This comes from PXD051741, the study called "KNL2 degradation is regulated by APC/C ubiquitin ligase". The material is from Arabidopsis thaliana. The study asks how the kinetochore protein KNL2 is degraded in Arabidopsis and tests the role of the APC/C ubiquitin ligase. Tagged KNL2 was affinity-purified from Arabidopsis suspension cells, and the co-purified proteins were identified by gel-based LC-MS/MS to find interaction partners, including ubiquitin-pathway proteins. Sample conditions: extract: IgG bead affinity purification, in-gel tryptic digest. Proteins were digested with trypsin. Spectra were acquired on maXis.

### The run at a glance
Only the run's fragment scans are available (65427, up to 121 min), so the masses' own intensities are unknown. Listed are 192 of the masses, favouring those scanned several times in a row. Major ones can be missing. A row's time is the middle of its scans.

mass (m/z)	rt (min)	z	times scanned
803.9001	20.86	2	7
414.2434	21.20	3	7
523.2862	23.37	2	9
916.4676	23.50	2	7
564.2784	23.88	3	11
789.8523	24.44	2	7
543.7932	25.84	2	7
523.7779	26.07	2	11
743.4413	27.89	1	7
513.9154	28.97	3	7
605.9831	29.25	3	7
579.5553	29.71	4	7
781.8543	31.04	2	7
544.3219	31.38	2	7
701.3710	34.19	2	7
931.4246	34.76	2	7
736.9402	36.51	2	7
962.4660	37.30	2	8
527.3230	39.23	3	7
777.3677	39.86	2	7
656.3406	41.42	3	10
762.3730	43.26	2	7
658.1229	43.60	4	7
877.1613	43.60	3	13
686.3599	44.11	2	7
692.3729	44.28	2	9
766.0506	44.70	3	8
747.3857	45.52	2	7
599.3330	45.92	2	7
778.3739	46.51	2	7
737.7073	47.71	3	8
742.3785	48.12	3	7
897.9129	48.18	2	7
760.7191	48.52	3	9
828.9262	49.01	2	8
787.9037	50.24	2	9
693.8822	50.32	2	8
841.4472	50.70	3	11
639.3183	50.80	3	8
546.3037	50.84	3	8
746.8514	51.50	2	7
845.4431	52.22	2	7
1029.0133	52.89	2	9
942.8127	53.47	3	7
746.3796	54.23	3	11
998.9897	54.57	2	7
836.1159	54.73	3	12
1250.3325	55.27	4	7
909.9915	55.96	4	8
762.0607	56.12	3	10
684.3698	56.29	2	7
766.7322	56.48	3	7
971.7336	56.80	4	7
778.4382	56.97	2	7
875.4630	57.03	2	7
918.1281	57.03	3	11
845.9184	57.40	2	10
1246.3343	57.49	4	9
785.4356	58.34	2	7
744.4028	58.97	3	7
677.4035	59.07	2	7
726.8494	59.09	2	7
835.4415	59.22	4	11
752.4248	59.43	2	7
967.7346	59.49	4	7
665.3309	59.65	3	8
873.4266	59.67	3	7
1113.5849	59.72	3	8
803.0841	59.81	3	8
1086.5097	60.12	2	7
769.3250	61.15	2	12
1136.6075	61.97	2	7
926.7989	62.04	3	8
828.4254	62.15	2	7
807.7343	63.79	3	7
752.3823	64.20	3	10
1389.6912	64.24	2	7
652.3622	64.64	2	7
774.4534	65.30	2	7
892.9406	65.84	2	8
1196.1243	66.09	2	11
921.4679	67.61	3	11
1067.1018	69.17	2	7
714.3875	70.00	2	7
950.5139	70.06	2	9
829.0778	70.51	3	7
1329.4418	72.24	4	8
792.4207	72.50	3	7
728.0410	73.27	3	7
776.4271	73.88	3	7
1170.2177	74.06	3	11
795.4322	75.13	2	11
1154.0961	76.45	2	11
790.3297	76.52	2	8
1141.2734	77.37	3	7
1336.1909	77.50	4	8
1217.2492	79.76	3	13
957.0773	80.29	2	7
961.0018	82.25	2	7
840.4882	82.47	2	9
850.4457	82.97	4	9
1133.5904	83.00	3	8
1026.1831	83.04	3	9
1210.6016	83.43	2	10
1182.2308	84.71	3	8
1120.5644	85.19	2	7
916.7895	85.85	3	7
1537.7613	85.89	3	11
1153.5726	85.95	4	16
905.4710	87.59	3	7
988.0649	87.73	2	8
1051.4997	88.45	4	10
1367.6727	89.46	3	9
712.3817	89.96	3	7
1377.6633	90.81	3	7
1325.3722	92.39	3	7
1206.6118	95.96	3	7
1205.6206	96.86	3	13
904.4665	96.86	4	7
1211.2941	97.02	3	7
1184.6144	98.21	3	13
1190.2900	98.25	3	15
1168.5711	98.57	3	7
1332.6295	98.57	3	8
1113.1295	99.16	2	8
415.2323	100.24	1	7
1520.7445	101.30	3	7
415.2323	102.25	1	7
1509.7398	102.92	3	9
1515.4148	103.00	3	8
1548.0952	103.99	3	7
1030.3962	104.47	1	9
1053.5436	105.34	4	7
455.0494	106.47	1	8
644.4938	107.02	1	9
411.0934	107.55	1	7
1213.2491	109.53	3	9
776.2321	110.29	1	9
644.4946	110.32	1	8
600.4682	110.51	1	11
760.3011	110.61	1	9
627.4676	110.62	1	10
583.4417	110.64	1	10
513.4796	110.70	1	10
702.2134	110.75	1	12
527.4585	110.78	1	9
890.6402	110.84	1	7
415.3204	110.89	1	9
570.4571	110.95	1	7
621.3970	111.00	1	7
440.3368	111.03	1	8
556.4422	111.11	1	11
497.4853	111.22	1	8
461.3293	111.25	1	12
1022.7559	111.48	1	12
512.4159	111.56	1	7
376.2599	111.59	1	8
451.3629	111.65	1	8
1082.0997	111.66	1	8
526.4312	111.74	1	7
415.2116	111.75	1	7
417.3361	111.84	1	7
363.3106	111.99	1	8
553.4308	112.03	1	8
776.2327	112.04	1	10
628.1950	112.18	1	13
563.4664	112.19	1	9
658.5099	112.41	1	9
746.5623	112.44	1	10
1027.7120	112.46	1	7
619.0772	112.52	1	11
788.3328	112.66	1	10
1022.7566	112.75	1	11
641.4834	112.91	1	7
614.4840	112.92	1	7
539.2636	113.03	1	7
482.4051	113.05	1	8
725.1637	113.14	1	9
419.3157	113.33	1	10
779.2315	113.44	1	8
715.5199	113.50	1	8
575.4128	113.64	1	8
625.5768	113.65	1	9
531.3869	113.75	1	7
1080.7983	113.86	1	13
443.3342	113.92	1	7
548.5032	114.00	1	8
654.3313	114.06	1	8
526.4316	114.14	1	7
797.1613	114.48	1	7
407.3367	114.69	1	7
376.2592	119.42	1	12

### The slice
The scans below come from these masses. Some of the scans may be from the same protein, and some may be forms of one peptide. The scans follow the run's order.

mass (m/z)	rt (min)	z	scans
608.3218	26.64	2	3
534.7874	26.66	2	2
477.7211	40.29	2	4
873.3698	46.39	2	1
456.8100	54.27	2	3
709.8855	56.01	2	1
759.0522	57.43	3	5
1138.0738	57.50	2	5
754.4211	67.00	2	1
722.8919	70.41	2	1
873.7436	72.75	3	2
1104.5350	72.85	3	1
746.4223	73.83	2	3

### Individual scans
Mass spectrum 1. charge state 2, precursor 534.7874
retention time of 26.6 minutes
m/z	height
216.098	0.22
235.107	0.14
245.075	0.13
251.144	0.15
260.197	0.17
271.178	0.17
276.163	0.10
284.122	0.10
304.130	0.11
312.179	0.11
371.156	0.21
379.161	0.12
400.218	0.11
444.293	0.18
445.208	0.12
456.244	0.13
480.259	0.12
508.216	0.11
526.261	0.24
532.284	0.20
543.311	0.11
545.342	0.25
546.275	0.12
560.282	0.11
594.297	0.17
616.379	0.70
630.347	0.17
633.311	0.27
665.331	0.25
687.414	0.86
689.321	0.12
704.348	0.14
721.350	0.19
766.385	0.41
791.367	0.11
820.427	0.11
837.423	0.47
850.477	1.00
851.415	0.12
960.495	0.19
Peak assignments: 260.197 is y2 +IK, 543.311 is y5 +PAD, 630.347 is y6 +S, 526.261 is b5, 791.367 is b8-H2O
Best hit: TSLHSPADIK
Conf.: possible, 60%
Close rivals: another sequence or form - possible, 40%
From: Brefeldin A-inhibited guanine nucleotide-exchange protein 2 (BIG2, Q9LZX8) (or a close relative), if the peptide is right

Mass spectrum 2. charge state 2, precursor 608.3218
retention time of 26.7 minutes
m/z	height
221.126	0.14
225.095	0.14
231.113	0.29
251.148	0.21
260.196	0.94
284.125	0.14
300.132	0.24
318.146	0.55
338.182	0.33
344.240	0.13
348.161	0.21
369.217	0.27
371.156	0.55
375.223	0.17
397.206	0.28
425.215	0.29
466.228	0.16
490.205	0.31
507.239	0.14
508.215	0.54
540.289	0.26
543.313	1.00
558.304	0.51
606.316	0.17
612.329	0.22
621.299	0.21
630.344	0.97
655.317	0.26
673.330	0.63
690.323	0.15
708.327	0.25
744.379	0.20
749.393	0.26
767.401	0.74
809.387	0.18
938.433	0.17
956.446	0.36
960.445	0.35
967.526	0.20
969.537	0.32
Peak assignments: 260.196 is y2 +IK, 375.223 is y3 +D, 543.313 is y5 +PA, 630.344 is y6 +S, 767.401 is y7 +H, 967.526 is y9 +SL, 673.330 is b6, 956.446 is b9 +PAD, 612.329 is y6-H2O, 749.393 is y7-H2O, 231.113 is b2-H2O, 318.146 is b3-H2O, 655.317 is b6-H2O, 938.433 is b9-H2O, 221.126 is a2, 251.148 is int LH, 284.125 is int PAD, 338.182 is int SLH, 371.156 is int SPAD, 397.206 is int PADI, 425.215 is int SLHS
Best hit: FTSLHSPADIK
Conf.: confident, 99%
From: Brefeldin A-inhibited guanine nucleotide-exchange protein 2 (BIG2, Q9LZX8) (or a close relative)

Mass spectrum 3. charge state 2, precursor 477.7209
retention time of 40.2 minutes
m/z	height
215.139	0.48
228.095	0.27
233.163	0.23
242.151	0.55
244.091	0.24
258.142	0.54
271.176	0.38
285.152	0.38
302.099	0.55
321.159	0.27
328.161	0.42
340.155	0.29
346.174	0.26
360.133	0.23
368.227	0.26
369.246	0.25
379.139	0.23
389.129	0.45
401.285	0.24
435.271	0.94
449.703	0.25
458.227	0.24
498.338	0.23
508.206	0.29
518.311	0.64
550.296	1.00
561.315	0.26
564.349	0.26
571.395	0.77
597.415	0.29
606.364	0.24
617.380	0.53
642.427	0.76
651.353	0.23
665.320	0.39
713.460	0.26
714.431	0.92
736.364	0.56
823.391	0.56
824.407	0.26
Peak assignments: 435.271 is y3 +FIR, 550.296 is y4 +D, 665.320 is y5 +D, 736.364 is y6 +A, 823.391 is y7 +S, 271.176 is y2-NH3, 302.099 is int ADD, 389.129 is int SADD
Best hit: MSADDFIR
Conf.: confident, 99%
From: Brefeldin A-inhibited guanine nucleotide-exchange protein 2 (BIG2, Q9LZX8)

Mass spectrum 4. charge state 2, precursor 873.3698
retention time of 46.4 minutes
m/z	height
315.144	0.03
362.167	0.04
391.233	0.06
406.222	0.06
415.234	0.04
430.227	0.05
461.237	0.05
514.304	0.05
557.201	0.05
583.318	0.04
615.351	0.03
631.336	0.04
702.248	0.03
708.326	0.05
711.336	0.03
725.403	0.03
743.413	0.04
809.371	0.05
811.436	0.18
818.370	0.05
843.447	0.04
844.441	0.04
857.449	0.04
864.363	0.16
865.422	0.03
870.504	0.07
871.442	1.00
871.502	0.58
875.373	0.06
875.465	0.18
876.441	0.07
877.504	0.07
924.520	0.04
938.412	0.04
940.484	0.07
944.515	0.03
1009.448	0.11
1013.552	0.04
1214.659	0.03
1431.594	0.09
Peak assignments: 391.233 is y3 +LMK, 708.326 is y6 +SDD, 809.371 is y7 +T, 938.412 is y8 +E, 1009.448 is y9 +A, 1431.594 is y13, 315.144 is b2 +QW, 557.201 is b5-NH3, 864.363 is parent-H2O²⁺
Best hit: QWGDSYAETSDDLMK
Conf.: probable, 90%
From: Brefeldin A-inhibited guanine nucleotide-exchange protein 2 (BIG2, Q9LZX8)

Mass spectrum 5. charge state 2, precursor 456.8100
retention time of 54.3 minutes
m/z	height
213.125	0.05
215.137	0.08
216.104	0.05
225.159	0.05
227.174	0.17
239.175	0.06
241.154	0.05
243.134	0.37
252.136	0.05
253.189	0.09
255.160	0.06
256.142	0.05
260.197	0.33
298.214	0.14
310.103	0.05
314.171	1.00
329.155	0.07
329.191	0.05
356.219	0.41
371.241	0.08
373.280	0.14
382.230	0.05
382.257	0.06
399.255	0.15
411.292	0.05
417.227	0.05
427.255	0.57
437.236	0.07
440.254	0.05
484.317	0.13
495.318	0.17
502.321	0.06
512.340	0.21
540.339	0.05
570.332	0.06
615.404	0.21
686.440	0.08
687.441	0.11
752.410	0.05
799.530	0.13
Peak assignments: 260.197 is y2 +LK, 373.280 is y3 +L, 502.321 is y4 +E, 615.404 is y5 +L, 686.440 is y6 +A, 799.530 is y7 +L, 227.174 is b2 +IL, 298.214 is b3 +A, 411.292 is b4 +L, 540.339 is b5 +E, 484.317 is y4-H2O, 512.340 is a5, 314.171 is int ALE, 356.219 is int LEL, 427.255 is int LALE
Best hit: ILALELLK
Conf.: probable, 95%
From: Brefeldin A-inhibited guanine nucleotide-exchange protein 2 (BIG2, Q9LZX8)

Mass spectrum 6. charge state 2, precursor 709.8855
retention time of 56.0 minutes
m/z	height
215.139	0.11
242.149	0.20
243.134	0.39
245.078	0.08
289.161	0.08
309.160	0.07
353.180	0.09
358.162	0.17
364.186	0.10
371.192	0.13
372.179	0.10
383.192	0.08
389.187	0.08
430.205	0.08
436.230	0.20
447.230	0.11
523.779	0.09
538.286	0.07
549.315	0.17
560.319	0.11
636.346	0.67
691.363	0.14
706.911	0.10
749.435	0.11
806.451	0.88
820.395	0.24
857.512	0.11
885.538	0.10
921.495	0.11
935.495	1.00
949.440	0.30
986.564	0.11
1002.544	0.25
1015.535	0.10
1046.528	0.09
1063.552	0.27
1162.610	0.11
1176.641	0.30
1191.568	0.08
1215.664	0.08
Peak assignments: 289.161 is y2 +NR, 436.230 is y3 +F, 549.315 is y4 +L, 636.346 is y5 +S, 749.435 is y6 +I, 806.451 is y7 +G, 935.495 is y8 +E, 1063.552 is y9 +Q, 1176.641 is y10 +L, 243.134 is b2 +LE, 1046.528 is y9-NH3, 215.139 is a2, 242.149 is int LQ, 353.180 is int ELQ-H2O, 371.192 is int ELQ
Best hit: LELQEGISLFNR
Conf.: confident, 99%
From: Brefeldin A-inhibited guanine nucleotide-exchange protein 2 (BIG2, Q9LZX8)

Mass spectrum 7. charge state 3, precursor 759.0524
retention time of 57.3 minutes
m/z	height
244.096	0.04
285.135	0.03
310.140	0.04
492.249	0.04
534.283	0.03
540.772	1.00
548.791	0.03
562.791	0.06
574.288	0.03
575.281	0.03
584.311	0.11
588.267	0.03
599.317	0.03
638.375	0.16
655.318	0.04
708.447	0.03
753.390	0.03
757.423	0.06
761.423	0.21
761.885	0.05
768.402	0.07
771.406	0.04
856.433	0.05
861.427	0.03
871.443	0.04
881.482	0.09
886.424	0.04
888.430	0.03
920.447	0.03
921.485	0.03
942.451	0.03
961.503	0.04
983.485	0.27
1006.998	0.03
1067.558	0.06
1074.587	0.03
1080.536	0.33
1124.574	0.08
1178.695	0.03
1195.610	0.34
Peak assignments: 599.317 is y5, 771.406 is y7 +AT, 886.424 is y8 +D, 983.485 is y9 +P, 492.249 is y9²⁺, 1080.536 is y10 +P, 540.772 is y10²⁺, 655.318 is b5, 768.402 is b6 +L, 881.482 is b7 +L, 1067.558 is b9 +GE, 534.283 is b9²⁺, 1124.574 is b10 +G, 562.791 is b10²⁺, 1195.610 is b11 +A, 921.485 is b8-NH3, 753.390 is parent-NH3³⁺, 310.140 is int PPD
Best hit: FEQLHLLGEGAPPDATFFASK
Conf.: confident, 99%
From: Brefeldin A-inhibited guanine nucleotide-exchange protein 2 (BIG2, Q9LZX8)

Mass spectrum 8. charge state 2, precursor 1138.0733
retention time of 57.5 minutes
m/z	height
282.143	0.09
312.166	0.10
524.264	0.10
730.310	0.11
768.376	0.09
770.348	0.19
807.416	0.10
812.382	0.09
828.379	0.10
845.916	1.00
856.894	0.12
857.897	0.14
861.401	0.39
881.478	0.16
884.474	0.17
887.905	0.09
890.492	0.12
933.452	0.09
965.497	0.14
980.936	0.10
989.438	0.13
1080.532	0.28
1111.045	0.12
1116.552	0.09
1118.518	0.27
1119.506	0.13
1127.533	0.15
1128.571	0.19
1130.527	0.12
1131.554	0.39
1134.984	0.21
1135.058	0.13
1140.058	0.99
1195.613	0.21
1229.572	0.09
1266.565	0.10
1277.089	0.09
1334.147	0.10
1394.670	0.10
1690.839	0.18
The same neutral mass as scan 7, in a different charge state and at about the same time. Recurring here: that scan's b7, b11 and y10.
Peak assignments: 1080.532 is y10, 1394.670 is y14, 881.478 is b7, 1195.613 is b11
Best hit: FEQLHLLGEGAPPDATFFASK
Conf.: possible, 60%
Close rivals: another sequence or form - possible, 40%
From: Brefeldin A-inhibited guanine nucleotide-exchange protein 2 (BIG2, Q9LZX8), if the peptide is right

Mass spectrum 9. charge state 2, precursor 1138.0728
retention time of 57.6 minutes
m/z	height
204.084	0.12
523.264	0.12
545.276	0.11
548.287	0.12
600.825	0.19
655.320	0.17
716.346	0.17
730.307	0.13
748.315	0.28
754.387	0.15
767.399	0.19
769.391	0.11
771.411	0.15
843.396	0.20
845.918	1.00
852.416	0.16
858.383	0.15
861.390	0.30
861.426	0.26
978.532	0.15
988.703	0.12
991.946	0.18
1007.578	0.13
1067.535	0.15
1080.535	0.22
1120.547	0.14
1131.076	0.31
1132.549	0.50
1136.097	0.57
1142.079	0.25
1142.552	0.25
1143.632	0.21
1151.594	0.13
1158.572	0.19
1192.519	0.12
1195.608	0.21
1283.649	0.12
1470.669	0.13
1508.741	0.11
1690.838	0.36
The same neutral mass as scan 7, at another charge and at about the same time. The peaks in common include that scan's b5, b9, b11, y7 and y10.
Peak assignments: 771.411 is y7, 1080.535 is y10 +PPD, 1151.594 is y11 +A, 754.387 is y15²⁺, 655.320 is b5, 1067.535 is b9, 1195.608 is b11 +GA
Best hit: FEQLHLLGEGAPPDATFFASK
Conf.: probable, 90%
From: Brefeldin A-inhibited guanine nucleotide-exchange protein 2 (BIG2, Q9LZX8)

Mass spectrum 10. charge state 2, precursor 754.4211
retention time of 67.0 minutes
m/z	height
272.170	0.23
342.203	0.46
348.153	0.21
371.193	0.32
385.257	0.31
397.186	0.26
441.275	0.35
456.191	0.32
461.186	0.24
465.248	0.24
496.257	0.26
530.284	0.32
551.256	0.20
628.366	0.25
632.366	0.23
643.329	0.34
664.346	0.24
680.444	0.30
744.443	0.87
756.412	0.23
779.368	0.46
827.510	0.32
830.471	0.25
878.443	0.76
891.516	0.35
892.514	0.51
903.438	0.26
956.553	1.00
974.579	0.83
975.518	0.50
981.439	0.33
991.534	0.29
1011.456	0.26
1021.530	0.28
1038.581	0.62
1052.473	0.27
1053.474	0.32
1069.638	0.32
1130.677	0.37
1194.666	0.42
Peak assignments: 744.443 is y6, 891.516 is y7 +F, 1038.581 is y8 +F, 1194.666 is y10 +GV, 371.193 is b4, 680.444 is y6-CH4SO, 827.510 is y7-CH4SO, 974.579 is y8-CH4SO, 1130.677 is y10-CH4SO
Best hit: AEIGVFFPM(ox)IVLR
Conf.: probable, 90%
From: Brefeldin A-inhibited guanine nucleotide-exchange protein 2 (BIG2, Q9LZX8) (or a close relative)

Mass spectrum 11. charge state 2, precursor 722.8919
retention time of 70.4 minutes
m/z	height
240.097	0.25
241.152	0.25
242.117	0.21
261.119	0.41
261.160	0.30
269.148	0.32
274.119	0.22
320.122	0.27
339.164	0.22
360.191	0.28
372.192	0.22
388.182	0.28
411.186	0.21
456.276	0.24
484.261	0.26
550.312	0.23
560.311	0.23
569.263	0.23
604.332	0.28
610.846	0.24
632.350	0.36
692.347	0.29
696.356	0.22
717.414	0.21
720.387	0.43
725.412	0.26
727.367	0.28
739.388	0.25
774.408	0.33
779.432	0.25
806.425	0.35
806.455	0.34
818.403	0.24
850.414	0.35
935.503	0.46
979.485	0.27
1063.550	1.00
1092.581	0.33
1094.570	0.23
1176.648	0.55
Peak assignments: 806.455 is y7, 935.503 is y8 +E, 1063.550 is y9 +Q, 1176.648 is y10 +L, 269.148 is b2 +(+26)-LE, 696.356 is b6, 241.152 is a2
Best hit: (+26)-LELQEGISLFNR
Conf.: unlikely, 35%
Close rivals: another sequence or form - likely, 65%
From: Brefeldin A-inhibited guanine nucleotide-exchange protein 2 (BIG2, Q9LZX8), if the peptide is right

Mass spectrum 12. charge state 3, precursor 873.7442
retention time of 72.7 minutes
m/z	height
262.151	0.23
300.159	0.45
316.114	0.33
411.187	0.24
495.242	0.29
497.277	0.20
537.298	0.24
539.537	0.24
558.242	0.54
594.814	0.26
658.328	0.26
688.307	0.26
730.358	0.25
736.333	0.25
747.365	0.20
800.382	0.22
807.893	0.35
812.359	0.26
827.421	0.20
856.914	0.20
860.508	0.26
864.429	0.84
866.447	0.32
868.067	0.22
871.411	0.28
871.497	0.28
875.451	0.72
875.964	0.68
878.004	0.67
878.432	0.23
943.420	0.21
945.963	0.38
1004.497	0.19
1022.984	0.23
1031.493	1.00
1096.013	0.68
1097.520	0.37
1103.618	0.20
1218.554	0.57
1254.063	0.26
Peak assignments: 262.151 is y2 +SR, 807.893 is y13²⁺, 864.429 is y14²⁺ +L, 945.963 is y15²⁺ +Y, 1031.493 is y17²⁺ +GN, 1096.013 is y18²⁺ +E, 300.159 is b3 +LAD, 558.242 is b5 +EE, 1022.984 is y17-NH3²⁺, 411.187 is b4-H2O, 868.067 is parent-NH3³⁺, 316.114 is int ADE
Best hit: LADEEGNYLQDAWEHILTC(cam)VSR
Conf.: probable, 90%
From: Brefeldin A-inhibited guanine nucleotide-exchange protein 2 (BIG2, Q9LZX8)

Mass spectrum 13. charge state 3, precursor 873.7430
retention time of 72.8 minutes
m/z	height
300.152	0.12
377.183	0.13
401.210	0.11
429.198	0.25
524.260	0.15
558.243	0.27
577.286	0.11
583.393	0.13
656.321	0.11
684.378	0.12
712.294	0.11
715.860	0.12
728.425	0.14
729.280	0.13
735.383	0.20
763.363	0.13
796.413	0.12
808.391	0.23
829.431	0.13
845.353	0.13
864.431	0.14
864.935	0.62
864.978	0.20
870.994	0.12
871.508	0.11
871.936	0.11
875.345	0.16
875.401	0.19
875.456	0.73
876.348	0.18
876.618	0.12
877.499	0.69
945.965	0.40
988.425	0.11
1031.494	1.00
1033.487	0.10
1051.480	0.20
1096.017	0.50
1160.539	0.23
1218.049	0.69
The same precursor as scan 12 and at about the same time. The peaks in common include that scan's b3, b5, y14²⁺, y15²⁺, y17²⁺ and y18²⁺.
Peak assignments: 735.383 is y6, 864.431 is y14²⁺, 945.965 is y15²⁺ +Y, 1031.494 is y17²⁺ +GN, 1096.017 is y18²⁺ +E, 1160.539 is y19²⁺ +E, 1218.049 is y20²⁺ +D, 300.152 is b3 +LAD, 429.198 is b4 +E, 558.243 is b5 +E, 875.345 is b8-NH3, 988.425 is b9-NH3, 876.348 is b8-NH3+i
Best hit: LADEEGNYLQDAWEHILTC(cam)VSR
Conf.: probable, 90%
From: Brefeldin A-inhibited guanine nucleotide-exchange protein 2 (BIG2, Q9LZX8)

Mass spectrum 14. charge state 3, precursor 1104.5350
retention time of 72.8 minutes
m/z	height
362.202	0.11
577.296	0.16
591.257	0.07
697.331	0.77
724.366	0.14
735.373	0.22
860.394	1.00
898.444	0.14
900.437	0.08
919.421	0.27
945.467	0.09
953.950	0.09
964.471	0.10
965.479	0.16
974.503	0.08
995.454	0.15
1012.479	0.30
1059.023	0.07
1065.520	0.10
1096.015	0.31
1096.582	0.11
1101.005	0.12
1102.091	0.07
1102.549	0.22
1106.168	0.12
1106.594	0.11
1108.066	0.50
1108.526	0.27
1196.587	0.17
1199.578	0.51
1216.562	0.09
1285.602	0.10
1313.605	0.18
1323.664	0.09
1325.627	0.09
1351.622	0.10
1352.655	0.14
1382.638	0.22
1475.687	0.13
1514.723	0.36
Peak assignments: 362.202 is y3 +SQK, 577.296 is y5 +SQ, 724.366 is y6 +F, 1065.520 is y9 +NQV, 1196.587 is y10 +M, 1325.627 is y11 +E, 1382.638 is y12 +G, 919.421 is b8, 1216.562 is b11-NH3
Best hit: QEQM(ox)SSIVSNLNLLEQVGEMNQVFSQSQK
Conf.: probable, 90%
From: Brefeldin A-inhibited guanine nucleotide-exchange protein 2 (BIG2, Q9LZX8)

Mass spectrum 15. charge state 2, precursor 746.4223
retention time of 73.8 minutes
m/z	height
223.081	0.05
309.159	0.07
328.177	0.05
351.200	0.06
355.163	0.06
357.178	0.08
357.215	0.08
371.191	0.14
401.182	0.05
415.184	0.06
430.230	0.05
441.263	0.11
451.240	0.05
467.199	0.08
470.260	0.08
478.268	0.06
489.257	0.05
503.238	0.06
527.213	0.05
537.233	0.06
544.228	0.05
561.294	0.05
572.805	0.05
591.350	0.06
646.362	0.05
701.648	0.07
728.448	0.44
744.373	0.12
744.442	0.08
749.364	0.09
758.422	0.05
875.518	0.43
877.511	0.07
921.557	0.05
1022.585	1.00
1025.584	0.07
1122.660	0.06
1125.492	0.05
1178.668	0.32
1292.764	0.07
Relative to scan 10, this peptide measures about 16.00 Da lighter. Shared peaks include that scan's b4. Shifted by that mass: scan 10's y6 to 728.448, y7 to 875.518, y8 to 1022.585, y10 to 1178.668.
Peak assignments: 728.448 is y6, 875.518 is y7 +F, 1022.585 is y8 +F, 1178.668 is y10 +GV, 371.191 is b4, 470.260 is b5 +V
Best hit: AEIGVFFPMIVLR
Conf.: probable, 90%
From: Brefeldin A-inhibited guanine nucleotide-exchange protein 2 (BIG2, Q9LZX8) (or a close relative)

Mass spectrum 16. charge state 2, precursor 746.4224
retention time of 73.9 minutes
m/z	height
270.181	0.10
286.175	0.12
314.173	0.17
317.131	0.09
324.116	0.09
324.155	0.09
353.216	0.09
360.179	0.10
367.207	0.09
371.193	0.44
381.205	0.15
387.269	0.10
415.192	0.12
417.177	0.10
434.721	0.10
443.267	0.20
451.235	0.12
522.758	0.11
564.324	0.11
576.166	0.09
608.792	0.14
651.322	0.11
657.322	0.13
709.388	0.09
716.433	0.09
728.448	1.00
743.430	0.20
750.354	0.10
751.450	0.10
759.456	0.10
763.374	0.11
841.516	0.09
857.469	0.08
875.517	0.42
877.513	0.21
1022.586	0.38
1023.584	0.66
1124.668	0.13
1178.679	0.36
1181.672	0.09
Same precursor as scan 15 and at about the same time. The peaks in common include scan 15's b4, y6, y7, y8 and y10.
Peak assignments: 387.269 is y3 +VLR, 728.448 is y6 +PMI, 875.517 is y7 +F, 1022.586 is y8 +F, 1178.679 is y10 +GV, 314.173 is b3 +AEI, 371.193 is b4 +G, 286.175 is a3, 270.181 is int IGV, 451.235 is int GVFF
Best hit: AEIGVFFPMIVLR
Conf.: confident, 99%
From: Brefeldin A-inhibited guanine nucleotide-exchange protein 2 (BIG2, Q9LZX8) (or a close relative)

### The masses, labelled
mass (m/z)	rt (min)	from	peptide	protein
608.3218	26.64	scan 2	FTSLHSPADIK	BIG2 (or a close relative)
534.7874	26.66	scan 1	TSLHSPADIK (uncertain)	BIG2 (or a close relative), if the peptide is right
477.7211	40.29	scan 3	MSADDFIR	BIG2
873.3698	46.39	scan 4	QWGDSYAETSDDLMK	BIG2
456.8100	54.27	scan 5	ILALELLK	BIG2
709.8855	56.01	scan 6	LELQEGISLFNR	BIG2
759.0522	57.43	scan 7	FEQLHLLGEGAPPDATFFASK	BIG2
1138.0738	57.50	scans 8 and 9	FEQLHLLGEGAPPDATFFASK	BIG2
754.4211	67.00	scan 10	AEIGVFFPM(ox)IVLR	BIG2 (or a close relative)
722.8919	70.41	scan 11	(+26)-LELQEGISLFNR (only a guess)	BIG2, if the peptide is right
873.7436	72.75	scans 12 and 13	LADEEGNYLQDAWEHILTC(cam)VSR	BIG2
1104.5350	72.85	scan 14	QEQM(ox)SSIVSNLNLLEQVGEMNQVFSQSQK	BIG2
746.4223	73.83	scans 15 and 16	AEIGVFFPMIVLR	BIG2 (or a close relative)

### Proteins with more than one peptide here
- Scans 2, 3, 4, 5, 6, 7, 9, 10, 12, 13, 14, 15 and 16: 9 peptides of Brefeldin A-inhibited guanine nucleotide-exchange protein 2 (BIG2, Q9LZX8). These scans cover residues 379-386, 446-458, 619-630, 764-771, 833-847, 934-944, 957-999 and 1052-1080 of its 1793 residues. 2 of the peptides could also come from a close relative. Scans 1, 8 and 11 may belong here too.